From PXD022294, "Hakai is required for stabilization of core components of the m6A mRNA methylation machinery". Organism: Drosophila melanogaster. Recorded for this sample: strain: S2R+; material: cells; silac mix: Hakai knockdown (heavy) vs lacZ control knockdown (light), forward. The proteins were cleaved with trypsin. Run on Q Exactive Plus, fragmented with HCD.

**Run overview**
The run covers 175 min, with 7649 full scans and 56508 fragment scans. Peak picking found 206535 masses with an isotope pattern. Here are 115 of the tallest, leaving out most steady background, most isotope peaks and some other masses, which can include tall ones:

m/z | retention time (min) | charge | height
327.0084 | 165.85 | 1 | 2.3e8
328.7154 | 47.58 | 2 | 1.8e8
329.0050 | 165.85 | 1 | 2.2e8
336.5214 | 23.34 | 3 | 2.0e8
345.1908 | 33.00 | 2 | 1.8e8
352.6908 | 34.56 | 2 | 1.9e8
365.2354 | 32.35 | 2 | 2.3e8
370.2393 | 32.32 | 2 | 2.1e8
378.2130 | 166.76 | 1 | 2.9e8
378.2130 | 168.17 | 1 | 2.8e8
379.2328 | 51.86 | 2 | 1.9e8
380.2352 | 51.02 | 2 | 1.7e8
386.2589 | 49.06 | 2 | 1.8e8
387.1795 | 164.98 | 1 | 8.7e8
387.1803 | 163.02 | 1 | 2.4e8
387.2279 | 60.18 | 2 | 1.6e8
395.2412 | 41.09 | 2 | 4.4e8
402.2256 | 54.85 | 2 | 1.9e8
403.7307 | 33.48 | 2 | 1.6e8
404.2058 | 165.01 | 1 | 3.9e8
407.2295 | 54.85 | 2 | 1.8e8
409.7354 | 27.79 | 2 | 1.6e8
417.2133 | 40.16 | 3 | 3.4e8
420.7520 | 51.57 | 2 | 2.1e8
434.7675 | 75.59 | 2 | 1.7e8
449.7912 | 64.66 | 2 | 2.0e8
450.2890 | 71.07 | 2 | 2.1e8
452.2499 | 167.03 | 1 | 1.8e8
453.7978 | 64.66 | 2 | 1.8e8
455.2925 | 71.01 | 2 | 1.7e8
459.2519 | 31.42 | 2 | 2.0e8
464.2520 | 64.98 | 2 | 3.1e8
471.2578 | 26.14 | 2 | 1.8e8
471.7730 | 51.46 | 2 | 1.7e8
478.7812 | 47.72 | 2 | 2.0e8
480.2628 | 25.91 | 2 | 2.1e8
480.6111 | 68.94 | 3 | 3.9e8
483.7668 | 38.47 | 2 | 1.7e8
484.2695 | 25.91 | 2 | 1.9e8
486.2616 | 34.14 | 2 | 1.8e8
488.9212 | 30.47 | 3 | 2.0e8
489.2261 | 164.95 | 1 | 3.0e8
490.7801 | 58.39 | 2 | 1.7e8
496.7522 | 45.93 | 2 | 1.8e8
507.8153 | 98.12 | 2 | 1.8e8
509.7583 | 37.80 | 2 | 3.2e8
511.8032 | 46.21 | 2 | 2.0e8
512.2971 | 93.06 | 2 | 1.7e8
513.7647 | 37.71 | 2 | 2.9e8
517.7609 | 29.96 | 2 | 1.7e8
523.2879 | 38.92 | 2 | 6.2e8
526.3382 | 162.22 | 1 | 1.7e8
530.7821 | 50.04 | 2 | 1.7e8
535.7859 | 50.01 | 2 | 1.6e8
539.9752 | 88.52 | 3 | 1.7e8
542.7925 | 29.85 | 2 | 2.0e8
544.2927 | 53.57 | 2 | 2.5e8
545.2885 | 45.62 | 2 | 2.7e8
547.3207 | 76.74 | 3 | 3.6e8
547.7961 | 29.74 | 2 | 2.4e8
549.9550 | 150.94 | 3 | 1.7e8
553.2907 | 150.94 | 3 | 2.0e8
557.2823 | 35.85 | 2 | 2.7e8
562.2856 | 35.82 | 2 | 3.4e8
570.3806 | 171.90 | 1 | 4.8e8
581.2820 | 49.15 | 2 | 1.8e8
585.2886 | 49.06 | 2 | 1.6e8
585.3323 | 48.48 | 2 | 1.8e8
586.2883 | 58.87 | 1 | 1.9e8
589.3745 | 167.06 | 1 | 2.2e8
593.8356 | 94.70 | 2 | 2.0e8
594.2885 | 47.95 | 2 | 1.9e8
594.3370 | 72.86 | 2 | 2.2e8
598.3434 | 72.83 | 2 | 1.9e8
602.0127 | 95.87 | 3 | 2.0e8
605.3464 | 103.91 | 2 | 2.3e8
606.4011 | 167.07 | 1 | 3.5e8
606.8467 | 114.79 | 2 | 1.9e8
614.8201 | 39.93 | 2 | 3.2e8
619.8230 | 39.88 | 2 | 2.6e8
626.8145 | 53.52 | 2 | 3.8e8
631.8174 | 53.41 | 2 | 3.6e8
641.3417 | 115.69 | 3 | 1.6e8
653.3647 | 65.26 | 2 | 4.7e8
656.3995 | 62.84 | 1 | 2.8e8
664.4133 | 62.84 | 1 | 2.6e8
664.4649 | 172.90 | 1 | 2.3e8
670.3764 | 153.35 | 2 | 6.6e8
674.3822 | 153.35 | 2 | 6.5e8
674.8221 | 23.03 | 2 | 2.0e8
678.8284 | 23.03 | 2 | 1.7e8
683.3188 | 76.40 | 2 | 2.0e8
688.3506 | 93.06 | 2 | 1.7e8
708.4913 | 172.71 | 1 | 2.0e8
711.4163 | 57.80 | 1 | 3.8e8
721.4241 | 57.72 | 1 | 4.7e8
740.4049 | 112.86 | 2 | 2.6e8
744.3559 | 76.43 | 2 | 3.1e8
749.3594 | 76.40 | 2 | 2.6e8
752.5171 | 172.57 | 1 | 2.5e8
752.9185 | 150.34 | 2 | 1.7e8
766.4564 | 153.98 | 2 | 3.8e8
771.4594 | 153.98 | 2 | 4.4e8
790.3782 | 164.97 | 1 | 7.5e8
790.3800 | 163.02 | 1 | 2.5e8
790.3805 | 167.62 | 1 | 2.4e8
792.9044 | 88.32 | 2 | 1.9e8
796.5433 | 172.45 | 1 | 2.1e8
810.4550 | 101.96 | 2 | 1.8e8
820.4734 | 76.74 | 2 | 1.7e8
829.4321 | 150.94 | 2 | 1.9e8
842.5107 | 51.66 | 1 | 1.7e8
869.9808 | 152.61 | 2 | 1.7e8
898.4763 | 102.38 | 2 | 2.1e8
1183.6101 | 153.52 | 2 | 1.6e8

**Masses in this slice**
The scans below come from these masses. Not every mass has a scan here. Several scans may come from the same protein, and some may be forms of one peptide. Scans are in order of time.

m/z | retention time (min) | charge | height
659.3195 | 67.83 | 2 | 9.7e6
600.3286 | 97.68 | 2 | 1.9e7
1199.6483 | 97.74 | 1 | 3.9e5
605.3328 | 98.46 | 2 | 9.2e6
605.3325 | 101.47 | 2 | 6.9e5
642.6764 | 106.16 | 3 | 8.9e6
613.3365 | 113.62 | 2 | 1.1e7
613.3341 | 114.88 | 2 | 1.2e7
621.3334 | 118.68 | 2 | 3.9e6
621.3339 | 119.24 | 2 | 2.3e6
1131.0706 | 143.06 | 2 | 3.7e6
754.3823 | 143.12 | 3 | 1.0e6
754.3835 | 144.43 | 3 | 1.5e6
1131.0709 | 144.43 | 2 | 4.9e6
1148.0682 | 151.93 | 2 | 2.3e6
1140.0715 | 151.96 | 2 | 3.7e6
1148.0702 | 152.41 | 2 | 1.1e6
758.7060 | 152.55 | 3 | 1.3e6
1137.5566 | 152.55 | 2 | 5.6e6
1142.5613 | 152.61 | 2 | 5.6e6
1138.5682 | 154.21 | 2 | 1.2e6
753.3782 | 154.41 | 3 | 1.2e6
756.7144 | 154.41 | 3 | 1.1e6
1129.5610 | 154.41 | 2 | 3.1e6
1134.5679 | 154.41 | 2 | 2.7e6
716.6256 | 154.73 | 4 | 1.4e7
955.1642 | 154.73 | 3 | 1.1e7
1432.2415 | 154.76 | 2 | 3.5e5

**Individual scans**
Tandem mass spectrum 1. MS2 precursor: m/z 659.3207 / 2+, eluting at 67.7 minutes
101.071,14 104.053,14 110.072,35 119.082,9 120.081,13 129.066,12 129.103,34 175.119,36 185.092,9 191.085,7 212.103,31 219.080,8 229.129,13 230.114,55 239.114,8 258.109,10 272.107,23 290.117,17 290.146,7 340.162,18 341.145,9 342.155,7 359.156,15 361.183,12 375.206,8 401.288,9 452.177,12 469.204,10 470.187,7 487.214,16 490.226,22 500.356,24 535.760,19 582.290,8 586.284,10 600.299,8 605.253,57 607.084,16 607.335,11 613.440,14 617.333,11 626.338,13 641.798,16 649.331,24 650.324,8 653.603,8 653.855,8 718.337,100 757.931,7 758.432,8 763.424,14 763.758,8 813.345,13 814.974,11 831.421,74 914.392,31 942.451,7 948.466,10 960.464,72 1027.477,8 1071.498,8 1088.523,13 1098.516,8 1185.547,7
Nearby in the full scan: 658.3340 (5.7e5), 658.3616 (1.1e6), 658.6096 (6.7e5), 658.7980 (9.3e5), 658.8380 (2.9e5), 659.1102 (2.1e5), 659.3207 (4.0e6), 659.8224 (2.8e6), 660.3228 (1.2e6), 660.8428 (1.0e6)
Best hit: GATQQ(deam)ILDEADR
Probability: 0.99
From: T-complex protein 1 subunit beta (CCT2, Q9W392)
Peak identities:
* 101.071 = a2
* 129.066 = b2
* 175.119 = y1
* 212.103 = b3-H2O
* 230.114 = b3
* 258.109 = internal QQ(deam)
* 290.146 = y2
* 340.162 = b4-H2O
* 341.145 = b4-NH3
* 359.156 = internal TQQ(deam)
* 361.183 = y3
* 469.204 = b5-H2O
* 470.187 = b5-NH3
* 487.214 = b5
* 490.226 = y4
* 535.760 = y9-H2O++
* 582.290 = b6-H2O
* 586.284 = y10-H2O++
* 600.299 = b6
* 605.253 = y5
* 718.337 = y6
* 831.421 = y7
* 942.451 = y8-H2O
* 960.464 = y8
* 1071.498 = y9-NH3
* 1088.523 = y9

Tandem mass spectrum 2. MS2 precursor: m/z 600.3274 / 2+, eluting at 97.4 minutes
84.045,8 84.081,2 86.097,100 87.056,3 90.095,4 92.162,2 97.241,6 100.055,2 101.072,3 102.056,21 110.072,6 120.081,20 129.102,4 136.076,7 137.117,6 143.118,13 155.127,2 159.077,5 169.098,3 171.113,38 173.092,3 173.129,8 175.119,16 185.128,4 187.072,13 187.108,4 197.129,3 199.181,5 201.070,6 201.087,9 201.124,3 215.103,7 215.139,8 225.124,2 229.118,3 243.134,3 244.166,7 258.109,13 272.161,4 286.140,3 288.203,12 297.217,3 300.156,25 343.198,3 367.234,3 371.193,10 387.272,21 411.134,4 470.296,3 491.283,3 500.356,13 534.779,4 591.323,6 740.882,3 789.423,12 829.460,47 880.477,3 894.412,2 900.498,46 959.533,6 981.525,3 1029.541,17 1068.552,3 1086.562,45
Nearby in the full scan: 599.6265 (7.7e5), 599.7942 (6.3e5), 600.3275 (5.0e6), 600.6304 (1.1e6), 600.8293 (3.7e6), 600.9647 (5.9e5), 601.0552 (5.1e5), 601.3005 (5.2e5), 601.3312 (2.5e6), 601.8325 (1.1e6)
Best hit: LGEAC(nem)TIVIR
Probability: 0.99
From: T-complex protein 1 subunit beta (CCT2, Q9W392)
Peak identities:
* 84.045 = imm E-H2O
* 86.097 = imm L/I
* 102.056 = imm E
* 143.118 = a2
* 159.077 = internal GE-CO
* 171.113 = b2
* 173.092 = internal EA-CO
* 175.119 = y1
* 187.072 = internal GE
* 197.129 = internal TI-H2O
* 201.087 = internal EA
* 215.139 = internal TI
* 258.109 = internal GEA
* 272.161 = a3
* 288.203 = y2
* 300.156 = b3
* 343.198 = a4
* 371.193 = b4
* 387.272 = y3
* 500.356 = y4
* 534.779 = y9-H2O++
* 591.323 = precursor-H2O++
* 829.460 = y6
* 900.498 = y7
* 1029.541 = y8
* 1068.552 = y9-H2O
* 1086.562 = y9

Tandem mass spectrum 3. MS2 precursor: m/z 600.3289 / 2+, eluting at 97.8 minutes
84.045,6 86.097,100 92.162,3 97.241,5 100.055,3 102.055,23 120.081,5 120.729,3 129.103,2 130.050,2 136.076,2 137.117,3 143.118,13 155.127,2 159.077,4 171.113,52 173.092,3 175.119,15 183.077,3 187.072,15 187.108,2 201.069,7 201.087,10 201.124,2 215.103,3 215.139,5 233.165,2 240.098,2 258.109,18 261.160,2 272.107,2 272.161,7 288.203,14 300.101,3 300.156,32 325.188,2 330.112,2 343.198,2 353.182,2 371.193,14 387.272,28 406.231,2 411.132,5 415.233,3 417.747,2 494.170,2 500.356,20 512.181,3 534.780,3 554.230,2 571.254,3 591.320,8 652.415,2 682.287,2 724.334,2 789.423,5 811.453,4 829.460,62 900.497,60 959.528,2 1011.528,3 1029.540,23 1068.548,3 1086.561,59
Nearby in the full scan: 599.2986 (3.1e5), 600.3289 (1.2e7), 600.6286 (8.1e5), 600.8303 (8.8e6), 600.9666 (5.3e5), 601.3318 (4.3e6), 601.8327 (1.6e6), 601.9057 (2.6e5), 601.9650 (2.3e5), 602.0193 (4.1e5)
The same precursor as scan 2 and at about the same time. Recurring here: that scan's y1, y2, y3, y4, y6, y7, y8 and y9.
Best hit: LGEAC(nem)TIVIR
Probability: 0.99
From: T-complex protein 1 subunit beta (CCT2, Q9W392)
Peak identities:
* 84.045 = imm E-H2O
* 86.097 = imm L/I
* 102.055 = imm E
* 143.118 = a2
* 159.077 = internal GE-CO
* 171.113 = b2
* 173.092 = internal EA-CO
* 175.119 = y1
* 183.077 = internal EA-H2O
* 187.072 = internal GE
* 201.087 = internal EA
* 215.139 = internal TI
* 240.098 = internal GEA-H2O
* 258.109 = internal GEA
* 272.107 = internal AC(nem)-CO
* 272.161 = a3
* 288.203 = y2
* 300.101 = internal AC(nem)
* 300.156 = b3
* 330.112 = internal C(nem)T
* 343.198 = a4
* 353.182 = b4-H2O
* 371.193 = b4
* 387.272 = y3
* 406.231 = y6-H2O++
* 415.233 = y6++
* 500.356 = y4
* 534.780 = y9-H2O++
* 591.320 = precursor-H2O++
* 682.287 = b6-H2O
* 811.453 = y6-H2O
* 829.460 = y6
* 900.497 = y7
* 1011.528 = y8-H2O
* 1029.540 = y8
* 1068.548 = y9-H2O
* 1086.561 = y9

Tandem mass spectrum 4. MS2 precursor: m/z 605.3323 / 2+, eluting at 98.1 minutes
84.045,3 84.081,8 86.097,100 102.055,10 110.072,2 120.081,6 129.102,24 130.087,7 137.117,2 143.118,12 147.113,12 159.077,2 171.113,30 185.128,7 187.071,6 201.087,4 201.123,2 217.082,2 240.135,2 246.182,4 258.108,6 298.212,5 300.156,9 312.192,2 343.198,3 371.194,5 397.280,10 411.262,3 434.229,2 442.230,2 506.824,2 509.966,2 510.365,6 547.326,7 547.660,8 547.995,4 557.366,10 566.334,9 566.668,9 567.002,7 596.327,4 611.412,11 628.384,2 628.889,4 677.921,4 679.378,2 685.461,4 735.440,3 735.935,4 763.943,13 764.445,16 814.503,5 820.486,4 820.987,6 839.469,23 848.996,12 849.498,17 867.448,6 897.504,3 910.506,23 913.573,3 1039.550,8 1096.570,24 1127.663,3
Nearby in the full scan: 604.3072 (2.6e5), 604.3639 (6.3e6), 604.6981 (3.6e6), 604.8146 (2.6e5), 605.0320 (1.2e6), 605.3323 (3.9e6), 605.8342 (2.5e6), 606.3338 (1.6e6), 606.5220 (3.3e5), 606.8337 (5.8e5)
Relative to scan 3, this peptide measures about 10.01 Da heavier. The peaks in common include scan 3's b2, b3 and b4. Shifted by that mass: that scan's y1 to 185.128, y2 to 298.212, y3 to 397.280, y4 to 510.365, y6 to 839.469.
Best hit: LGEAC(nem)TIVIR(+10)
Probability: 0.99
From: T-complex protein 1 subunit beta (CCT2, Q9W392)
Peak identities:
* 84.045 = imm E-H2O
* 86.097 = imm L/I
* 102.055 = imm E
* 143.118 = a2
* 159.077 = internal GE-CO
* 171.113 = b2
* 185.128 = y1
* 187.071 = internal GE
* 201.087 = internal EA
* 258.108 = internal GEA
* 298.212 = y2
* 300.156 = b3
* 343.198 = a4
* 371.194 = b4
* 397.280 = y3
* 510.365 = y4
* 596.327 = precursor-H2O++
* 611.412 = y5
* 839.469 = y6
* 910.506 = y7
* 1039.550 = y8
* 1096.570 = y9

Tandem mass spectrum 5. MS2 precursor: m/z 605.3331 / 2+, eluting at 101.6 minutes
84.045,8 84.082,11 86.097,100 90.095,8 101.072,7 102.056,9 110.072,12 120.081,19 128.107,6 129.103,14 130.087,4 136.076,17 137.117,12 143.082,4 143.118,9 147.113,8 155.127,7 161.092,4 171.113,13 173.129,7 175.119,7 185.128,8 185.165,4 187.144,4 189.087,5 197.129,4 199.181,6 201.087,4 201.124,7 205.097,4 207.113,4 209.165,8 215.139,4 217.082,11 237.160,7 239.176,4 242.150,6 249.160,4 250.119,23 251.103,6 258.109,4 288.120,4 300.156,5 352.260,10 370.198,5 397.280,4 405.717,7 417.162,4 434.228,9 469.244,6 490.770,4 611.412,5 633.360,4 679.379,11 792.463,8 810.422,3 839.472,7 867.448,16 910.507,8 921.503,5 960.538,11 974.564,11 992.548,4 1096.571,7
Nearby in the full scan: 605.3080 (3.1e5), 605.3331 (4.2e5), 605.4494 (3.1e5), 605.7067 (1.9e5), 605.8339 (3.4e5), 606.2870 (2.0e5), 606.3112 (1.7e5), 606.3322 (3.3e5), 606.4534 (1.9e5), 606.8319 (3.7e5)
The same precursor as scan 4, but 4 min later. Shared peaks include scan 4's b2, b3, y1, y3, y5, y6, y7 and y9.
Best hit: LGEAC(nem)TIVIR(+10)
Probability: 0.90
From: T-complex protein 1 subunit beta (CCT2, Q9W392)
Peak identities:
* 84.045 = imm E-H2O
* 86.097 = imm L/I
* 102.056 = imm E
* 143.118 = a2
* 171.113 = b2
* 185.128 = y1
* 258.109 = internal GEA
* 300.156 = b3
* 397.280 = y3
* 611.412 = y5
* 839.472 = y6
* 910.507 = y7
* 1096.571 = y9

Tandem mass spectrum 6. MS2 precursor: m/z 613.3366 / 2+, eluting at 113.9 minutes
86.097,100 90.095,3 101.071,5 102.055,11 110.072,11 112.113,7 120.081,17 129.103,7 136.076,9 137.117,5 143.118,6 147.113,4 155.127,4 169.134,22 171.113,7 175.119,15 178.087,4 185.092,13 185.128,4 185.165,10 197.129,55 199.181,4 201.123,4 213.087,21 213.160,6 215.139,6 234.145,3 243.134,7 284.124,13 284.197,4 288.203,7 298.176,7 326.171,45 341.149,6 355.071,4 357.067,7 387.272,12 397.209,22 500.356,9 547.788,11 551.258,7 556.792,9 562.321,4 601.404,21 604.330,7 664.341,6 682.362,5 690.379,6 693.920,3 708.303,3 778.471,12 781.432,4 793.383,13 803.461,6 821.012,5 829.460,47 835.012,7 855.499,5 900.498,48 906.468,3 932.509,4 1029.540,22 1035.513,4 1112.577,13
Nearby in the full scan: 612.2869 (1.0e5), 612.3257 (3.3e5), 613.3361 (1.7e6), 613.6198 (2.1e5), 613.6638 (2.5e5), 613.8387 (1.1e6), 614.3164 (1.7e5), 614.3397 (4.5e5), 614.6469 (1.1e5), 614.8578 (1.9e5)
Best hit: no confident match

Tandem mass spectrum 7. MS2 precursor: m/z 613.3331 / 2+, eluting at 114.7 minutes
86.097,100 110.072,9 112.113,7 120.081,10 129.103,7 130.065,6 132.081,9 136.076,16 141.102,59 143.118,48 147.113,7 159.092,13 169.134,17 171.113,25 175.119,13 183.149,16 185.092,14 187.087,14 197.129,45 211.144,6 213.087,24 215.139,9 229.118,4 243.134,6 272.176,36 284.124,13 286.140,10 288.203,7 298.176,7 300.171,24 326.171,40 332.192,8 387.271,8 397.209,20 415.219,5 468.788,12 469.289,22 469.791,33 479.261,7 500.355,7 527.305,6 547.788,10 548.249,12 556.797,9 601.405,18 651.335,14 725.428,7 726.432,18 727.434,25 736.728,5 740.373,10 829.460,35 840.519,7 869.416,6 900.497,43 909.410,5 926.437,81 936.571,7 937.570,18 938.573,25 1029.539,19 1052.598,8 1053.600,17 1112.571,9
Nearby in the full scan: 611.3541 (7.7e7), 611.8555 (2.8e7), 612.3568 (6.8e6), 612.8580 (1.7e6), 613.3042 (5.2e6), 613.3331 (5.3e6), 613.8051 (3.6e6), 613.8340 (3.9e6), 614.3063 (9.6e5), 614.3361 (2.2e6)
Best hit: no peptide assigned

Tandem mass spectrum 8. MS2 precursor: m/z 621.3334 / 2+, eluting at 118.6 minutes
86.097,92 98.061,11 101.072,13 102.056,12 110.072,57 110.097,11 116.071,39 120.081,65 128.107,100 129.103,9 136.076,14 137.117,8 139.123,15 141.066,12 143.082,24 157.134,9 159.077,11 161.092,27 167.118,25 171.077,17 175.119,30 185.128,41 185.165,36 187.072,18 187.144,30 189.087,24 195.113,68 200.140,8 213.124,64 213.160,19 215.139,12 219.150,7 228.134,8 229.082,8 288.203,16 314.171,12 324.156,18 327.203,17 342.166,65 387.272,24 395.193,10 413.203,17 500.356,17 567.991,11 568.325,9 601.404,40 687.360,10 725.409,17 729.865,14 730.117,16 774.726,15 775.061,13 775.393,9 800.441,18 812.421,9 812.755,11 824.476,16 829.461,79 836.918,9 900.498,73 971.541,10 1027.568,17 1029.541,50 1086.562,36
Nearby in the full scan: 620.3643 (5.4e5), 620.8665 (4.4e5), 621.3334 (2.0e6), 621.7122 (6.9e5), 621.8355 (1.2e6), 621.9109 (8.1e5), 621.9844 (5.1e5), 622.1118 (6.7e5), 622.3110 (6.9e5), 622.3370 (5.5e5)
Against scan 3, the neutral mass is about 42.01 Da heavier. Recurring here: that scan's y1, y2, y3, y4, y6, y7, y8 and y9. Shifted by that mass: scan 3's b2 to 213.124, b3 to 342.166, b4 to 413.203.
Best hit: (ac)-LGEAC(nem)TIVIR
Probability: 0.85
Also possible: other [0.15]
From: T-complex protein 1 subunit beta (CCT2, Q9W392)
Peak identities:
* 86.097 = imm L/I
* 102.056 = imm E
* 128.107 = a1
* 159.077 = internal GE-CO
* 175.119 = y1
* 185.128 = a2
* 185.165 = internal IV-CO
* 187.072 = internal GE
* 187.144 = internal TI-CO
* 195.113 = b2-H2O
* 213.124 = b2
* 213.160 = internal IV
* 215.139 = internal TI
* 288.203 = y2
* 314.171 = a3
* 324.156 = b3-H2O
* 342.166 = b3
* 387.272 = y3
* 395.193 = b4-H2O
* 413.203 = b4
* 500.356 = y4
* 601.404 = y5
* 829.461 = y6
* 900.498 = y7
* 1029.541 = y8
* 1086.562 = y9

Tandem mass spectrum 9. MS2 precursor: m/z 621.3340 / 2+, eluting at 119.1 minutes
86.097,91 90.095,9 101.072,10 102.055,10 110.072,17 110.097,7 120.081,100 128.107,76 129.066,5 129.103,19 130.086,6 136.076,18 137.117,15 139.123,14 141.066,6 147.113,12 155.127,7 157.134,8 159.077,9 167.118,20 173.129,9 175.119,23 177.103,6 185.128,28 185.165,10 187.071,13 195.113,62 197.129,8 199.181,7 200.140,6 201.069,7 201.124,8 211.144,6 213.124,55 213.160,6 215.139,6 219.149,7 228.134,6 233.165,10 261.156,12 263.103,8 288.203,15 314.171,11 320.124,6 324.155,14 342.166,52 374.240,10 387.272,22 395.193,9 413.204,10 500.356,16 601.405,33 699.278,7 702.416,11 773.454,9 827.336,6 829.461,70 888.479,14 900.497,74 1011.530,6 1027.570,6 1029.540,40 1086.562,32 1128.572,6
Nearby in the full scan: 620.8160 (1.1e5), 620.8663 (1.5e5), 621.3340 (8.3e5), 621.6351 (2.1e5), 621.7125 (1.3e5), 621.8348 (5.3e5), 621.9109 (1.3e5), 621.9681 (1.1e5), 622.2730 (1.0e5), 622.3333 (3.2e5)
The same precursor as scan 8. The peaks in common include scan 8's y2, y3, y4, y5, y6, y7, y8 and y9.
Best hit: (ac)-LGEAC(nem)TIVIR
Probability: 0.75
Also possible: other [0.25]
From: T-complex protein 1 subunit beta (CCT2, Q9W392), if the peptide is right
Peak identities:
* 86.097 = imm L/I
* 102.055 = imm E
* 128.107 = a1
* 159.077 = internal GE-CO
* 175.119 = y1
* 185.128 = a2
* 185.165 = internal IV-CO
* 187.071 = internal GE
* 195.113 = b2-H2O
* 197.129 = internal TI-H2O
* 213.124 = b2
* 213.160 = internal IV
* 215.139 = internal TI
* 288.203 = y2
* 314.171 = a3
* 324.155 = b3-H2O
* 342.166 = b3
* 387.272 = y3
* 395.193 = b4-H2O
* 413.204 = b4
* 500.356 = y4
* 601.405 = y5
* 829.461 = y6
* 900.497 = y7
* 1011.530 = y8-H2O
* 1029.540 = y8
* 1086.562 = y9

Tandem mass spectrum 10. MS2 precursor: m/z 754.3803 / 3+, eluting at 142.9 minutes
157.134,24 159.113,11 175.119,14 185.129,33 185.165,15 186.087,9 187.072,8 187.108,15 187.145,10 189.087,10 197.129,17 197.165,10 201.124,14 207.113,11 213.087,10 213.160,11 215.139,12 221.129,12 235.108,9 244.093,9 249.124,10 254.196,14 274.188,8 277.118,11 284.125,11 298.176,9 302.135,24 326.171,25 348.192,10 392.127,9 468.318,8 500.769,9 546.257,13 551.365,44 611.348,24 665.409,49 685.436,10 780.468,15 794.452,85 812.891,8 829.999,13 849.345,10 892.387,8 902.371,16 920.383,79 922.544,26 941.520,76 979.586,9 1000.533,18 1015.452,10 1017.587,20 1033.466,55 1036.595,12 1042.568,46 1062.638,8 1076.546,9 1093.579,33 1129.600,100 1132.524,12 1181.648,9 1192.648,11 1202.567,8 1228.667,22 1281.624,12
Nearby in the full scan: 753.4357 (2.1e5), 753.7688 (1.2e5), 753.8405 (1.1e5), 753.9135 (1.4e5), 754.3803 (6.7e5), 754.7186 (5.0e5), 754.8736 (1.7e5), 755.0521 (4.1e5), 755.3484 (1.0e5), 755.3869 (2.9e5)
Best hit: LAYC(nem)TGGEIVSTFENPSLVK(+8)
Probability: 0.99
From: T-complex protein 1 subunit beta (CCT2, Q9W392)
Peak identities:
* 157.134 = a2
* 159.113 = internal VS-CO
* 185.129 = b2
* 185.165 = internal IV-CO
* 187.072 = internal GE
* 187.108 = internal VS
* 189.087 = internal ST
* 201.124 = internal SL
* 207.113 = internal AY-CO
* 213.160 = internal IV
* 221.129 = internal TF-CO
* 235.108 = internal AY
* 244.093 = internal EN
* 249.124 = internal TF
* 254.196 = y2
* 277.118 = internal FE
* 298.176 = internal PSL
* 348.192 = b3
* 392.127 = internal YC(nem)
* 551.365 = y5
* 665.409 = y6
* 794.452 = y7
* 892.387 = a8
* 902.371 = b8-H2O
* 920.383 = b8
* 941.520 = y8
* 1015.452 = b9-H2O
* 1033.466 = b9
* 1042.568 = y9
* 1129.600 = y10
* 1228.667 = y11

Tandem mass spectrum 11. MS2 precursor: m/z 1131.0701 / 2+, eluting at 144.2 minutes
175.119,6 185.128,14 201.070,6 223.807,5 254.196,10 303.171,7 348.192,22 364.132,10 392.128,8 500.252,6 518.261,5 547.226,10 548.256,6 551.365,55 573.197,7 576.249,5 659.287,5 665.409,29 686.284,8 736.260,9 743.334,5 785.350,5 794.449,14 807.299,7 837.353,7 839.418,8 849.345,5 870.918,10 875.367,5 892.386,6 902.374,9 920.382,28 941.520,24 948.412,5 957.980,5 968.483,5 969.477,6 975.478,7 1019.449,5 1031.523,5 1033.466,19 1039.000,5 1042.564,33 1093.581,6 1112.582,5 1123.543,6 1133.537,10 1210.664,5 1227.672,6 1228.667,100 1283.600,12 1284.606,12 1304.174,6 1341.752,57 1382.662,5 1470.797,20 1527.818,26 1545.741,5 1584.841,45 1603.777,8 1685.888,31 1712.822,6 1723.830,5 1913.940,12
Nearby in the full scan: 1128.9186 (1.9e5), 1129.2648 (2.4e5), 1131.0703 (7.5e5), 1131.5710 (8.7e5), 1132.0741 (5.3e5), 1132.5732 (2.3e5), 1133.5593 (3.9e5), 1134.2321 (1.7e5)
The same neutral mass as scan 10, in a different charge state. The peaks in common include that scan's b9, y2, y5, y6, y7, y8, y9 and y11.
Best hit: LAYC(nem)TGGEIVSTFENPSLVK(+8)
Probability: 0.99
From: T-complex protein 1 subunit beta (CCT2, Q9W392)
Peak identities:
* 185.128 = b2
* 254.196 = y2
* 348.192 = b3
* 364.132 = internal YC(nem)-CO
* 392.128 = internal YC(nem)
* 548.256 = a4
* 551.365 = y5
* 576.249 = b4
* 659.287 = b5-H2O
* 665.409 = y6
* 794.449 = y7
* 892.386 = a8
* 902.374 = b8-H2O
* 920.382 = b8
* 941.520 = y8
* 1033.466 = b9
* 1039.000 = y18++
* 1042.564 = y9
* 1112.582 = y10-NH3
* 1210.664 = y11-H2O
* 1228.667 = y11
* 1341.752 = y12
* 1470.797 = y13
* 1527.818 = y14
* 1584.841 = y15
* 1685.888 = y16
* 1913.940 = y17

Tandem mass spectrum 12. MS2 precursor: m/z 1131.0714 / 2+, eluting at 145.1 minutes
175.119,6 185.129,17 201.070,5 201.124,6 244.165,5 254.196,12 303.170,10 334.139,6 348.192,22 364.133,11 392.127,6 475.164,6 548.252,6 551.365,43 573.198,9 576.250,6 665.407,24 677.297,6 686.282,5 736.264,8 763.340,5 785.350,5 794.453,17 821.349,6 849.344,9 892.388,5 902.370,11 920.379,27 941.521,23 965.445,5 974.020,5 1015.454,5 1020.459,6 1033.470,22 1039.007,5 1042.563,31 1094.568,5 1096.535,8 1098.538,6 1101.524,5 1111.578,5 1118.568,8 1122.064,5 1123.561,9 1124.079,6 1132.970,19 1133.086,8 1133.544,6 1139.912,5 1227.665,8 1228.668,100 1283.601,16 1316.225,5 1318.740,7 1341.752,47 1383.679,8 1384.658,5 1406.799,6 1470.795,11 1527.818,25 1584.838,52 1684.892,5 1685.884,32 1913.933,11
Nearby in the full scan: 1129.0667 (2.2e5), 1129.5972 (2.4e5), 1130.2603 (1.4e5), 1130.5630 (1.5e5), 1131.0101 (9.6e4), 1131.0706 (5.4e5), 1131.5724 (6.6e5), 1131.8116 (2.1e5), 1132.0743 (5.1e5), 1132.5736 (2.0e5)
The same precursor as scan 11. Recurring here: scan 11's y11, y12, y13, y14, y15, y16, y17 and y18++.
Best hit: LAYC(nem)TGGEIVSTFENPSLVK(+8)
Probability: 0.99
From: T-complex protein 1 subunit beta (CCT2, Q9W392)
Peak identities:
* 185.129 = b2
* 201.124 = internal SL
* 254.196 = y2
* 348.192 = b3
* 364.133 = internal YC(nem)-CO
* 392.127 = internal YC(nem)
* 548.252 = a4
* 551.365 = y5
* 576.250 = b4
* 665.407 = y6
* 677.297 = b5
* 794.453 = y7
* 892.388 = a8
* 902.370 = b8-H2O
* 920.379 = b8
* 941.521 = y8
* 1015.454 = b9-H2O
* 1033.470 = b9
* 1039.007 = y18++
* 1042.563 = y9
* 1122.064 = precursor-H2O++
* 1228.668 = y11
* 1341.752 = y12
* 1470.795 = y13
* 1527.818 = y14
* 1584.838 = y15
* 1685.884 = y16
* 1913.933 = y17

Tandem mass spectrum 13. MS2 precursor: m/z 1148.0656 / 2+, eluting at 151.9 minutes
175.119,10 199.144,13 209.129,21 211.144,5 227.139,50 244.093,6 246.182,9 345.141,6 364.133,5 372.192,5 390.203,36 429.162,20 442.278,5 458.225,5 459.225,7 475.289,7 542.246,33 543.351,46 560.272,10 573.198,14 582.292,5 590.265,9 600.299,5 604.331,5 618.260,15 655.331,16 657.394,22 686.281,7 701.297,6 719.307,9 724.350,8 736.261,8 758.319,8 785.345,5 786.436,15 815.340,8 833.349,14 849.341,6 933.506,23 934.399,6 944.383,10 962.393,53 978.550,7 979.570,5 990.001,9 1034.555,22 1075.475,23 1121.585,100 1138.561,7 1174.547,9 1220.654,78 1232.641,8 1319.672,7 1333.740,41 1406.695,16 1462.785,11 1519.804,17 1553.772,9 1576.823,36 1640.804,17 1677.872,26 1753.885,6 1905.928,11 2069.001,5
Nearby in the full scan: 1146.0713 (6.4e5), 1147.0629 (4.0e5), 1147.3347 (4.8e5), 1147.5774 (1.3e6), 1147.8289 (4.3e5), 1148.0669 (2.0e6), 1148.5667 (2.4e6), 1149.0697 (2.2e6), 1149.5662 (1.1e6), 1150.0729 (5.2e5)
Best hit: (ac)-LAYC(nem)TGGEIVSTFENPSLVK
Probability: 0.85
Also possible: other [0.15]
From: T-complex protein 1 subunit beta (CCT2, Q9W392)
Peak identities:
* 199.144 = a2
* 209.129 = b2-H2O
* 227.139 = b2
* 244.093 = internal EN
* 246.182 = y2
* 345.141 = internal TGGE
* 372.192 = b3-H2O
* 390.203 = b3
* 543.351 = y5
* 590.265 = a4
* 618.260 = b4
* 657.394 = y6
* 701.297 = b5-H2O
* 719.307 = b5
* 758.319 = b6-H2O
* 786.436 = y7
* 815.340 = b7-H2O
* 833.349 = b7
* 933.506 = y8
* 934.399 = a8
* 944.383 = b8-H2O
* 962.393 = b8
* 1034.555 = y9
* 1075.475 = b9
* 1121.585 = y10
* 1174.547 = b10
* 1220.654 = y11
* 1333.740 = y12
* 1462.785 = y13
* 1519.804 = y14
* 1576.823 = y15
* 1677.872 = y16
* 1905.928 = y17
* 2069.001 = y18

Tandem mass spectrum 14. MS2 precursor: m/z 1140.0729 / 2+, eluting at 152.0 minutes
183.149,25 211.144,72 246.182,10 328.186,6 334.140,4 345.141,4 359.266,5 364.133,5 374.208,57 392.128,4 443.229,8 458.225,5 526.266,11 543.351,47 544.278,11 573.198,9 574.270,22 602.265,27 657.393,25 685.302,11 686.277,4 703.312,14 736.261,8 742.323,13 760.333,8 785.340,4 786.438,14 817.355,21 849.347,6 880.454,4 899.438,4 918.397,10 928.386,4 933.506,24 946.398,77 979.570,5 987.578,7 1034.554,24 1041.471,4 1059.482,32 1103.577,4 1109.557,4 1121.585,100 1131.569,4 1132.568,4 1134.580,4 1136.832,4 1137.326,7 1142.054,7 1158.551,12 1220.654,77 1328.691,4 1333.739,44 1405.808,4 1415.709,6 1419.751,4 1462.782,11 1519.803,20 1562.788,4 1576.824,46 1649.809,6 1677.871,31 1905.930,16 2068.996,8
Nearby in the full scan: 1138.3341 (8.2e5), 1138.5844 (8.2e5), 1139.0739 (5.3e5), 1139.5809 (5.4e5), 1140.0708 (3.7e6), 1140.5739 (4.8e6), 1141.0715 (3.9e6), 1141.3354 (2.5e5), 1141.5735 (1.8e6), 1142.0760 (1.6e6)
Against scan 13, this peptide measures about 15.99 Da lighter. Recurring here: scan 13's y11, y12, y13, y14, y15, y16, y17 and y18. Moved by the same mass: scan 13's b3 to 374.208, b4 to 602.265, b5 to 703.312, b7 to 817.355, b8 to 946.398.
Best hit: (+26)-LAYC(nem)TGGEIVSTFENPSLVK
Probability: 0.85
Also possible: other [0.15]
From: T-complex protein 1 subunit beta (CCT2, Q9W392)
Peak identities:
* 183.149 = a2
* 211.144 = b2
* 246.182 = y2
* 345.141 = internal TGGE
* 359.266 = y3
* 364.133 = internal YC(nem)-CO
* 374.208 = b3
* 392.128 = internal YC(nem)
* 543.351 = y5
* 574.270 = a4
* 602.265 = b4
* 657.393 = y6
* 685.302 = b5-H2O
* 703.312 = b5
* 742.323 = b6-H2O
* 760.333 = b6
* 786.438 = y7
* 817.355 = b7
* 928.386 = b8-H2O
* 933.506 = y8
* 946.398 = b8
* 1034.554 = y9
* 1041.471 = b9-H2O
* 1059.482 = b9
* 1103.577 = y10-H2O
* 1121.585 = y10
* 1158.551 = b10
* 1220.654 = y11
* 1333.739 = y12
* 1462.782 = y13
* 1519.803 = y14
* 1576.824 = y15
* 1677.871 = y16
* 1905.930 = y17
* 2068.996 = y18

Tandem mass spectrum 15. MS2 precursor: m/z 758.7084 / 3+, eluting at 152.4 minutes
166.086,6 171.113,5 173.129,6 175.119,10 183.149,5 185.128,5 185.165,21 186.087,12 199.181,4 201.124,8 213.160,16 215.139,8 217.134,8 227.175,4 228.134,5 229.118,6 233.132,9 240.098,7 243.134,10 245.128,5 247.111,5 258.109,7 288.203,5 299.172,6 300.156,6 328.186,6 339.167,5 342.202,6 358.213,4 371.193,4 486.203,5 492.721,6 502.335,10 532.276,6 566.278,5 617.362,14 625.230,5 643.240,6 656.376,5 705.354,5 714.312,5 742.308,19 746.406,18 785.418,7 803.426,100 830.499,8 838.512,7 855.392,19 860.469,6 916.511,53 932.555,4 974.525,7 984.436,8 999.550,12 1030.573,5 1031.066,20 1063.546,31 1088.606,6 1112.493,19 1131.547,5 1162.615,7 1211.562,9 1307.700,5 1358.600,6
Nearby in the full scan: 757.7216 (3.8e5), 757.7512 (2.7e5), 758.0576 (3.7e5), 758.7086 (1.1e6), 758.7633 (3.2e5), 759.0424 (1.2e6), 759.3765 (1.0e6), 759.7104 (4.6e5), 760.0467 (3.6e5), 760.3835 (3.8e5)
Best hit: LGEC(nem)DVIEQVM(ox)IGEDTLLR
Probability: 0.99
From: T-complex protein 1 subunit beta (CCT2, Q9W392)
Peak identities:
* 171.113 = b2
* 175.119 = y1
* 185.165 = internal VI-CO
* 199.181 = internal LL-CO
* 213.160 = internal VI
* 215.139 = internal TL
* 227.175 = internal LL
* 228.134 = internal QV
* 240.098 = internal EQ-H2O
* 243.134 = internal IE
* 247.111 = internal VM(ox)
* 258.109 = internal EQ
* 288.203 = y2
* 300.156 = b3
* 328.186 = internal DVI
* 342.202 = internal VIE
* 371.193 = internal IEQ
* 502.335 = y4
* 532.276 = y9++
* 617.362 = y5
* 625.230 = b5-H2O
* 643.240 = b5
* 714.312 = a6
* 742.308 = b6
* 746.406 = y6
* 785.418 = y7-H2O
* 803.426 = y7
* 855.392 = b7
* 916.511 = y8
* 984.436 = b8
* 999.550 = y9-CH4SO
* 1063.546 = y9
* 1112.493 = b9
* 1162.615 = y10
* 1211.562 = b10
* 1358.600 = b11

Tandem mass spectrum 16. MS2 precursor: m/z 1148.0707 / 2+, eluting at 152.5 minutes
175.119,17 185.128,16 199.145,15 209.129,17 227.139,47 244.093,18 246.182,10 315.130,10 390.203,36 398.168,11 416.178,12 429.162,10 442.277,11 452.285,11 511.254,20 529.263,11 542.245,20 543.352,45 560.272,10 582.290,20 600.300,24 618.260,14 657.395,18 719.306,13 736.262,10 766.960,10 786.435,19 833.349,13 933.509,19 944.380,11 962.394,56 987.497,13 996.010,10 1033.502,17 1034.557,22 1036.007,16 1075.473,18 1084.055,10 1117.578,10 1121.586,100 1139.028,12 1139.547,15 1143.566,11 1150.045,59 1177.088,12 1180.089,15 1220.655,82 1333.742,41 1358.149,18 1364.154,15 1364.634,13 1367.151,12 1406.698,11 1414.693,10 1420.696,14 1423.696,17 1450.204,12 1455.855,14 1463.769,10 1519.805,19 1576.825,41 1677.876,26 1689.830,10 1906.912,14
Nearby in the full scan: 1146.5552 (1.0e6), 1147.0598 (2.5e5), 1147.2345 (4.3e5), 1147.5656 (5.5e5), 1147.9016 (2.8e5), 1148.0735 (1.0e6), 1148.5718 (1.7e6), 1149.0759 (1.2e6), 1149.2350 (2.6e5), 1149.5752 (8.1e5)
The same precursor as scan 13. Shared peaks include that scan's y8, y9, y10, y11, y12, y14, y15 and y16.
Best hit: (ac)-LAYC(nem)TGGEIVSTFENPSLVK
Probability: 0.90
From: T-complex protein 1 subunit beta (CCT2, Q9W392)
Peak identities:
* 199.145 = a2
* 209.129 = b2-H2O
* 227.139 = b2
* 244.093 = internal EN
* 246.182 = y2
* 390.203 = b3
* 543.352 = y5
* 618.260 = b4
* 657.395 = y6
* 719.306 = b5
* 786.435 = y7
* 833.349 = b7
* 933.509 = y8
* 944.380 = b8-H2O
* 962.394 = b8
* 1034.557 = y9
* 1075.473 = b9
* 1121.586 = y10
* 1139.547 = precursor-NH3++
* 1220.655 = y11
* 1333.742 = y12
* 1519.805 = y14
* 1576.825 = y15
* 1677.876 = y16

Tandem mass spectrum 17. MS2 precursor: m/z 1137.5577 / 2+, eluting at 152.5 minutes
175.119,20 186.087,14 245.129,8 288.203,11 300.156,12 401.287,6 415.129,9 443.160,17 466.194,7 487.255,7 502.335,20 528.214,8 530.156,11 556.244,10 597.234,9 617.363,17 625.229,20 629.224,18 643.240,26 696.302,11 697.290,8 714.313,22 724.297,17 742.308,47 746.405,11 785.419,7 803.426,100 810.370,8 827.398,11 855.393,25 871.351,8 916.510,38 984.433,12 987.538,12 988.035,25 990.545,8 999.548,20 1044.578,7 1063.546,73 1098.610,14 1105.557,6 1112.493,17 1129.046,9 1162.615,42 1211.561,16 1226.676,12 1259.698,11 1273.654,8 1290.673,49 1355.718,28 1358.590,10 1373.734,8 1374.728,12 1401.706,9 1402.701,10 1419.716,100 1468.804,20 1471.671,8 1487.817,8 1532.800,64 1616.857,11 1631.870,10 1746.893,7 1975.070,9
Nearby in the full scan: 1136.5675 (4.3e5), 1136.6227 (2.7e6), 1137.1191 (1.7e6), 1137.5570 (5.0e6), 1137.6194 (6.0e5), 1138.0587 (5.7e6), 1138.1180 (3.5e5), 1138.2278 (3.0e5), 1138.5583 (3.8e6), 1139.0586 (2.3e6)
The same neutral mass as scan 15, in a different charge state and at about the same time. The peaks in common include that scan's y2, y4, y5, y6, y7, y8, y9 and y10.
Best hit: LGEC(nem)DVIEQVM(ox)IGEDTLLR
Probability: 0.99
From: T-complex protein 1 subunit beta (CCT2, Q9W392)
Peak identities:
* 175.119 = y1
* 288.203 = y2
* 300.156 = b3
* 401.287 = y3
* 415.129 = internal GEC(nem)
* 443.160 = internal C(nem)DV
* 502.335 = y4
* 528.214 = b4
* 530.156 = internal GEC(nem)D
* 556.244 = internal C(nem)DVI
* 617.363 = y5
* 625.229 = b5-H2O
* 643.240 = b5
* 714.313 = a6
* 724.297 = b6-H2O
* 742.308 = b6
* 746.405 = y6
* 785.419 = y7-H2O
* 803.426 = y7
* 827.398 = a7
* 855.393 = b7
* 916.510 = y8
* 984.433 = b8
* 999.548 = y9-CH4SO
* 1063.546 = y9
* 1098.610 = y10-CH4SO
* 1105.557 = precursor-CH4SO++
* 1112.493 = b9
* 1129.046 = precursor-NH3++
* 1162.615 = y10
* 1211.561 = b10
* 1226.676 = y11-CH4SO
* 1273.654 = y11-NH3
* 1290.673 = y11
* 1355.718 = y12-CH4SO
* 1358.590 = b11
* 1401.706 = y12-H2O
* 1402.701 = y12-NH3
* 1419.716 = y12
* 1468.804 = y13-CH4SO
* 1471.671 = b12
* 1532.800 = y13
* 1631.870 = y14
* 1746.893 = y15

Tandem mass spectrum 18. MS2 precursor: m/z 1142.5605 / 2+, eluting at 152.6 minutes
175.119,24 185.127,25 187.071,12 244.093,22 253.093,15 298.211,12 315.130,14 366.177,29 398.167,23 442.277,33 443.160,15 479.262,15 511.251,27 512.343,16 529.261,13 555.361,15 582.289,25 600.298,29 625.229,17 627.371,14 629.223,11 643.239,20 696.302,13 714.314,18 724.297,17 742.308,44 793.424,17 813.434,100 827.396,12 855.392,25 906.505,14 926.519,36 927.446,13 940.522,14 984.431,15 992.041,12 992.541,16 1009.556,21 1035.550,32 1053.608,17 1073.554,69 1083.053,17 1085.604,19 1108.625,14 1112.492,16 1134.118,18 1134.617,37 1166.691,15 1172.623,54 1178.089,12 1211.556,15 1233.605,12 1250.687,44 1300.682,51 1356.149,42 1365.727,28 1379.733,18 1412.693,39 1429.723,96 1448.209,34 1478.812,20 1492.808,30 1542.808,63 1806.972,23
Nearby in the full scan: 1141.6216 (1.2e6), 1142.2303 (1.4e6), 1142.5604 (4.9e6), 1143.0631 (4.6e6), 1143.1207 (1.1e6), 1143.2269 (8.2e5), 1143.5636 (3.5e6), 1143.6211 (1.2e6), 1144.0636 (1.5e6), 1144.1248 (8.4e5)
Against scan 15, the neutral mass is about 10.00 Da heavier. Shared peaks include scan 15's b5, b6, b7, b8, b9 and b10. Shifted by that mass: that scan's y1 to 185.127, y2 to 298.211, y4 to 512.343, y5 to 627.371, y7 to 813.434.
Best hit: LGEC(nem)DVIEQVM(ox)IGEDTLLR(+10)
Probability: 0.99
From: T-complex protein 1 subunit beta (CCT2, Q9W392)
Peak identities:
* 185.127 = y1
* 187.071 = internal GE
* 298.211 = y2
* 443.160 = internal C(nem)DV
* 512.343 = y4
* 625.229 = b5-H2O
* 627.371 = y5
* 643.239 = b5
* 714.314 = a6
* 724.297 = b6-H2O
* 742.308 = b6
* 813.434 = y7
* 827.396 = a7
* 855.392 = b7
* 926.519 = y8
* 984.431 = b8
* 1009.556 = y9-CH4SO
* 1073.554 = y9
* 1108.625 = y10-CH4SO
* 1112.492 = b9
* 1172.623 = y10
* 1211.556 = b10
* 1300.682 = y11
* 1365.727 = y12-CH4SO
* 1412.693 = y12-NH3
* 1429.723 = y12
* 1478.812 = y13-CH4SO
* 1542.808 = y13

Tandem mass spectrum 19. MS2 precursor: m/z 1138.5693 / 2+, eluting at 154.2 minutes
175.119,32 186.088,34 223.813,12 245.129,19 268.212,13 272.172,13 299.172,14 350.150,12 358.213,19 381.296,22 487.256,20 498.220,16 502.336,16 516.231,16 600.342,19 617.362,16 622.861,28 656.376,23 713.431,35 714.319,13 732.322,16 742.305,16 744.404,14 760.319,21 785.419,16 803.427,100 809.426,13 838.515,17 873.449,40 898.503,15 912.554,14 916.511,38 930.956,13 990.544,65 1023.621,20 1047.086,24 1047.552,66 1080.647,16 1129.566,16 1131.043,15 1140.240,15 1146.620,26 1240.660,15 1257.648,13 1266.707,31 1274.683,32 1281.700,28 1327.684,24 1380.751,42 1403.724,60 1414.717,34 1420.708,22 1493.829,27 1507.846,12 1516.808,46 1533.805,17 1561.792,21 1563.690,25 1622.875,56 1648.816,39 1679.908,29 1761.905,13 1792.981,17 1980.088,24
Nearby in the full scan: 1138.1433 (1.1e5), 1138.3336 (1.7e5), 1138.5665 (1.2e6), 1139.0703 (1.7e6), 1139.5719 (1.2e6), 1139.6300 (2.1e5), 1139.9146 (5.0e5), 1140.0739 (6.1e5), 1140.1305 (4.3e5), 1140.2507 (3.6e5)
Best hit: LGEC(nem)DVIEQ(deam)VM(ox)IGEDTLLR isolated at M+1
Probability: 0.50
Also possible: LGEC(nem)DVIEQVM(ox)IGEDTLLR isolated at M+2 [0.15]; other [0.35]
From: T-complex protein 1 subunit beta (CCT2, Q9W392), if the peptide is right
Peak identities for the first candidate:
* 175.119 = y1
* 502.336 = y4
* 600.342 = y5-NH3
* 617.362 = y5
* 714.319 = a6
* 742.305 = b6
* 785.419 = y7-H2O
* 803.427 = y7
* 898.503 = y8-H2O
* 916.511 = y8
* 1420.708 = y12

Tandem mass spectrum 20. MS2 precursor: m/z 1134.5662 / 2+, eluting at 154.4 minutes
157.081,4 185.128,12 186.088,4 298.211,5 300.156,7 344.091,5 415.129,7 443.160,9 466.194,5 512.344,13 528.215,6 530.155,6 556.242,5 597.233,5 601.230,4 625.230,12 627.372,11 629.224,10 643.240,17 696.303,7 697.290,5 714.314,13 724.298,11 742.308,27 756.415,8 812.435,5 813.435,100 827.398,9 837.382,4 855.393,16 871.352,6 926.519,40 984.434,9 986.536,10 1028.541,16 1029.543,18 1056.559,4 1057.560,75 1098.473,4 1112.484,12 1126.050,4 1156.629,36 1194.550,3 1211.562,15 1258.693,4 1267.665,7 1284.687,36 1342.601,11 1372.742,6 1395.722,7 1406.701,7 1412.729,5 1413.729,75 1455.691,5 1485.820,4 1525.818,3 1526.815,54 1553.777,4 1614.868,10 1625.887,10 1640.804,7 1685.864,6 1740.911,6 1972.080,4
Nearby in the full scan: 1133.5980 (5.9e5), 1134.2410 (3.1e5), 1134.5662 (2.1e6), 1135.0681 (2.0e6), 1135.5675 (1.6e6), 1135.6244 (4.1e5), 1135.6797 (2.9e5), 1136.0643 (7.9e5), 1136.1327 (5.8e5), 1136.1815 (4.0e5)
Against scan 18, the neutral mass is about 15.99 Da lighter. Shared peaks include that scan's b9, b10, y1, y2, y4, y5, y7 and y8. Shifted by that mass: scan 18's y9 to 1057.560, y10 to 1156.629, y11 to 1284.687, y12 to 1413.729, y13 to 1526.815.
Best hit: LGEC(nem)DVIEQVMIGEDTLLR(+10)
Probability: 0.99
From: T-complex protein 1 subunit beta (CCT2, Q9W392)
Peak identities:
* 185.128 = y1
* 298.211 = y2
* 300.156 = b3
* 344.091 = internal C(nem)D
* 415.129 = internal GEC(nem)
* 443.160 = internal C(nem)DV
* 512.344 = y4
* 528.215 = b4
* 530.155 = internal GEC(nem)D
* 556.242 = internal C(nem)DVI
* 625.230 = b5-H2O
* 627.372 = y5
* 643.240 = b5
* 714.314 = a6
* 724.298 = b6-H2O
* 742.308 = b6
* 756.415 = y6
* 813.435 = y7
* 827.398 = a7
* 837.382 = b7-H2O
* 855.393 = b7
* 926.519 = y8
* 984.434 = b8
* 1057.560 = y9
* 1112.484 = b9
* 1126.050 = precursor-NH3++
* 1156.629 = y10
* 1211.562 = b10
* 1267.665 = y11-NH3
* 1284.687 = y11
* 1342.601 = b11
* 1395.722 = y12-H2O
* 1413.729 = y12
* 1455.691 = b12
* 1526.815 = y13
* 1625.887 = y14
* 1740.911 = y15

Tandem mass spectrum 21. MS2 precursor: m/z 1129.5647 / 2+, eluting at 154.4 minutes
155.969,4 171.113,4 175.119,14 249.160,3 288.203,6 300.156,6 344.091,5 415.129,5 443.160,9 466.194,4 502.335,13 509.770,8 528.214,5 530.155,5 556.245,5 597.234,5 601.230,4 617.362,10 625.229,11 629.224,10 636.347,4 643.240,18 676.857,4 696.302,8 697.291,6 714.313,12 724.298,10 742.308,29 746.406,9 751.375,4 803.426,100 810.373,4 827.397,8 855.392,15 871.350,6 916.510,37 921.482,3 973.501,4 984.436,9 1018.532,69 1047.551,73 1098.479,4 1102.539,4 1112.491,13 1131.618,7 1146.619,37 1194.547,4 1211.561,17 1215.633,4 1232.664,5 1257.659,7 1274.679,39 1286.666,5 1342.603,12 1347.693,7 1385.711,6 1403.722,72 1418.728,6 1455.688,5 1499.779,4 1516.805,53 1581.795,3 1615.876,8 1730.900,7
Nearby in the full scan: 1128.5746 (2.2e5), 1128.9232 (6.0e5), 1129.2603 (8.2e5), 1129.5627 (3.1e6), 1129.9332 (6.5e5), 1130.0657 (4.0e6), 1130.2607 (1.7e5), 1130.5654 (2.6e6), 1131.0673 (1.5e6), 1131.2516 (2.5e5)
Against scan 20, the neutral mass is about 10.00 Da lighter. Recurring here: that scan's b5, b6, b7, b8, b9, b10, b11 and b12. Shifted by that mass: that scan's y1 to 175.119, y2 to 288.203, y4 to 502.335, y5 to 617.362, y6 to 746.406.
Best hit: LGEC(nem)DVIEQVMIGEDTLLR
Probability: 0.99
From: T-complex protein 1 subunit beta (CCT2, Q9W392)
Peak identities:
* 171.113 = b2
* 175.119 = y1
* 288.203 = y2
* 300.156 = b3
* 344.091 = internal C(nem)D
* 415.129 = internal GEC(nem)
* 443.160 = internal C(nem)DV
* 502.335 = y4
* 528.214 = b4
* 530.155 = internal GEC(nem)D
* 556.245 = internal C(nem)DVI
* 617.362 = y5
* 625.229 = b5-H2O
* 643.240 = b5
* 714.313 = a6
* 724.298 = b6-H2O
* 742.308 = b6
* 746.406 = y6
* 803.426 = y7
* 827.397 = a7
* 855.392 = b7
* 916.510 = y8
* 984.436 = b8
* 1047.551 = y9
* 1112.491 = b9
* 1146.619 = y10
* 1211.561 = b10
* 1257.659 = y11-NH3
* 1274.679 = y11
* 1342.603 = b11
* 1385.711 = y12-H2O
* 1403.722 = y12
* 1455.688 = b12
* 1499.779 = y13-NH3
* 1516.805 = y13
* 1615.876 = y14
* 1730.900 = y15

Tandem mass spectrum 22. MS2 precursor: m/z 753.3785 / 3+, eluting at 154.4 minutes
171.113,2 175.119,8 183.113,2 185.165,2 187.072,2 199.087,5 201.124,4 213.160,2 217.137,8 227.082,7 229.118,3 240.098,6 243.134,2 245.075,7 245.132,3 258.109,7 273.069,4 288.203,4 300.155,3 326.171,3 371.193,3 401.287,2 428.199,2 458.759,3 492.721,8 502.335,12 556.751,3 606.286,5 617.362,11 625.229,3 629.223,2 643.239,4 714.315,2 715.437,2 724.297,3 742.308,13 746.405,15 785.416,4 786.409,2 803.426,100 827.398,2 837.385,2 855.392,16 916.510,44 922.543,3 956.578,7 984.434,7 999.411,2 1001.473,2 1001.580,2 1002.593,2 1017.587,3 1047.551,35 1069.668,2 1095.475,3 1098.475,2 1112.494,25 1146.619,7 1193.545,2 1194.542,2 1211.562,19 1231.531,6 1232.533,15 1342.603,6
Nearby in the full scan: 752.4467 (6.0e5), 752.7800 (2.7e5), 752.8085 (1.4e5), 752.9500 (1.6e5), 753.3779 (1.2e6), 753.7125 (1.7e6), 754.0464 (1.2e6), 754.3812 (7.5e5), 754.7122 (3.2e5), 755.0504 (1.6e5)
The same neutral mass as scan 21, in a different charge state and at about the same time. The peaks in common include scan 21's y2, y4, y5, y6, y7, y8, y9 and y10.
Best hit: LGEC(nem)DVIEQVMIGEDTLLR
Probability: 0.99
From: T-complex protein 1 subunit beta (CCT2, Q9W392)
Peak identities:
* 171.113 = b2
* 175.119 = y1
* 185.165 = internal VI-CO
* 187.072 = internal GE
* 213.160 = internal VI
* 217.137 = internal MI-CO
* 240.098 = internal EQ-H2O
* 243.134 = internal IE
* 245.075 = internal ED
* 245.132 = internal MI
* 258.109 = internal EQ
* 288.203 = y2
* 300.155 = b3
* 371.193 = internal IEQ
* 401.287 = y3
* 458.759 = y8++
* 502.335 = y4
* 617.362 = y5
* 625.229 = b5-H2O
* 643.239 = b5
* 714.315 = a6
* 724.297 = b6-H2O
* 742.308 = b6
* 746.405 = y6
* 785.416 = y7-H2O
* 803.426 = y7
* 827.398 = a7
* 837.385 = b7-H2O
* 855.392 = b7
* 916.510 = y8
* 984.434 = b8
* 1047.551 = y9
* 1095.475 = b9-NH3
* 1112.494 = b9
* 1146.619 = y10
* 1193.545 = b10-H2O
* 1194.542 = b10-NH3
* 1211.562 = b10
* 1342.603 = b11

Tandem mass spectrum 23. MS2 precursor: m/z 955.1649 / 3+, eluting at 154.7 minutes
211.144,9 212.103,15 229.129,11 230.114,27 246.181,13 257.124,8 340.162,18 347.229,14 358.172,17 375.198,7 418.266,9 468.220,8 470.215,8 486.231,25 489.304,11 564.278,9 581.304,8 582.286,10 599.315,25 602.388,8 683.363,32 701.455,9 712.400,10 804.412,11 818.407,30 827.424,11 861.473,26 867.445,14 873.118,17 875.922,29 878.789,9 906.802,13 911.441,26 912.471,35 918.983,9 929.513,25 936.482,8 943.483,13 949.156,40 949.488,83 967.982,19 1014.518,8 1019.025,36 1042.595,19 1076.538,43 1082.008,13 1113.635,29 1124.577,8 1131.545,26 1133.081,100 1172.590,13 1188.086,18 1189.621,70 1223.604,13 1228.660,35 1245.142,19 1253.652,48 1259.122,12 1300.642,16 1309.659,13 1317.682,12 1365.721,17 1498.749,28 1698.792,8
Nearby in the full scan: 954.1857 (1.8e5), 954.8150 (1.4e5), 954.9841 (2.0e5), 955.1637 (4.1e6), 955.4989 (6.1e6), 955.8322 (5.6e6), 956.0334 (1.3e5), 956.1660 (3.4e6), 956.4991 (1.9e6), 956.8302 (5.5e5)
Best hit: GATQQILDEADRSLHDALC(nem)VLAATVK
Probability: 0.99
From: T-complex protein 1 subunit beta (CCT2, Q9W392)
Peak identities:
* 212.103 = b3-H2O
* 229.129 = internal QQ-CO
* 230.114 = b3
* 246.181 = y2
* 257.124 = internal QQ
* 340.162 = b4-H2O
* 347.229 = y3
* 358.172 = b4
* 418.266 = y4
* 468.220 = b5-H2O
* 486.231 = b5
* 489.304 = y5
* 581.304 = b6-H2O
* 582.286 = b6-NH3
* 599.315 = b6
* 602.388 = y6
* 683.363 = y12++
* 701.455 = y7
* 712.400 = b7
* 818.407 = b15++
* 827.424 = b8
* 861.473 = y15++
* 875.922 = b16++
* 878.789 = y23+++
* 911.441 = b17++
* 912.471 = y24+++
* 918.983 = y16++
* 929.513 = y8
* 949.156 = precursor-H2O+++
* 949.488 = precursor-NH3+++
* 967.982 = b18++
* 1019.025 = y18++
* 1042.595 = y9
* 1076.538 = y19++
* 1082.008 = b19++
* 1113.635 = y10
* 1124.577 = y20-NH3++
* 1131.545 = b20++
* 1133.081 = y20++
* 1188.086 = b21++
* 1189.621 = y21++
* 1223.604 = b22++
* 1228.660 = y11
* 1245.142 = y22-NH3++
* 1253.652 = y22++
* 1259.122 = b23++
* 1300.642 = b24-H2O++
* 1309.659 = b24++
* 1317.682 = y23++
* 1365.721 = y12
* 1498.749 = b14

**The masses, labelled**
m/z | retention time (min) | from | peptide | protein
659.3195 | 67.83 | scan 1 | GATQQ(deam)ILDEADR | CCT2
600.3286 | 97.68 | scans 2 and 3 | LGEAC(nem)TIVIR | CCT2
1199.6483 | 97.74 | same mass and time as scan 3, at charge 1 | LGEAC(nem)TIVIR | CCT2
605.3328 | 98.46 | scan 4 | LGEAC(nem)TIVIR(+10) | CCT2
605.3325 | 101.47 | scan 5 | LGEAC(nem)TIVIR(+10) | CCT2
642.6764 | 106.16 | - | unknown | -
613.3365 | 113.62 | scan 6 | unknown | -
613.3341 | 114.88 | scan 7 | unknown | -
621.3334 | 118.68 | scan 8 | (ac)-LGEAC(nem)TIVIR | CCT2
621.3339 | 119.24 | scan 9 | (ac)-LGEAC(nem)TIVIR (uncertain) | CCT2, if the peptide is right
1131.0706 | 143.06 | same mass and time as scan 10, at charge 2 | LAYC(nem)TGGEIVSTFENPSLVK(+8) | CCT2
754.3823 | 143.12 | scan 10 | LAYC(nem)TGGEIVSTFENPSLVK(+8) | CCT2
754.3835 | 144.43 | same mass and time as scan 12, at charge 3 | LAYC(nem)TGGEIVSTFENPSLVK(+8) | CCT2
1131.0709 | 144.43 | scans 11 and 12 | LAYC(nem)TGGEIVSTFENPSLVK(+8) | CCT2
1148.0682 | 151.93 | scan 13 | (ac)-LAYC(nem)TGGEIVSTFENPSLVK | CCT2
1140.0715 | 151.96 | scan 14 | (+26)-LAYC(nem)TGGEIVSTFENPSLVK | CCT2
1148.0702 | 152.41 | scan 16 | (ac)-LAYC(nem)TGGEIVSTFENPSLVK | CCT2
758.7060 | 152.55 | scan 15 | LGEC(nem)DVIEQVM(ox)IGEDTLLR | CCT2
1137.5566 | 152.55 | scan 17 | LGEC(nem)DVIEQVM(ox)IGEDTLLR | CCT2
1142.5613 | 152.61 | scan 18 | LGEC(nem)DVIEQVM(ox)IGEDTLLR(+10) | CCT2
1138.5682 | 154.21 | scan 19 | LGEC(nem)DVIEQ(deam)VM(ox)IGEDTLLR isolated at M+1 (uncertain) | CCT2, if the peptide is right
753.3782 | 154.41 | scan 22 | LGEC(nem)DVIEQVMIGEDTLLR | CCT2
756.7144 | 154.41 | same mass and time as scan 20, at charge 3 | LGEC(nem)DVIEQVMIGEDTLLR(+10) | CCT2
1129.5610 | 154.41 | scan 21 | LGEC(nem)DVIEQVMIGEDTLLR | CCT2
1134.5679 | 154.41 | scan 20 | LGEC(nem)DVIEQVMIGEDTLLR(+10) | CCT2
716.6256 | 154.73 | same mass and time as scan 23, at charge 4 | GATQQILDEADRSLHDALC(nem)VLAATVK | CCT2
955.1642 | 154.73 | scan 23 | GATQQILDEADRSLHDALC(nem)VLAATVK | CCT2
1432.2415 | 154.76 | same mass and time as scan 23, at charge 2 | GATQQILDEADRSLHDALC(nem)VLAATVK | CCT2

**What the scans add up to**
- Scans 1, 2, 3, 4, 5, 8, 10, 11, 12, 13, 14, 15, 16, 17, 18, 20, 21, 22 and 23: 5 peptides of T-complex protein 1 subunit beta (CCT2, Q9W392). These scans cover residues 323-361 and 367-402 of its 535 residues. Scans 9 and 19 may belong here too.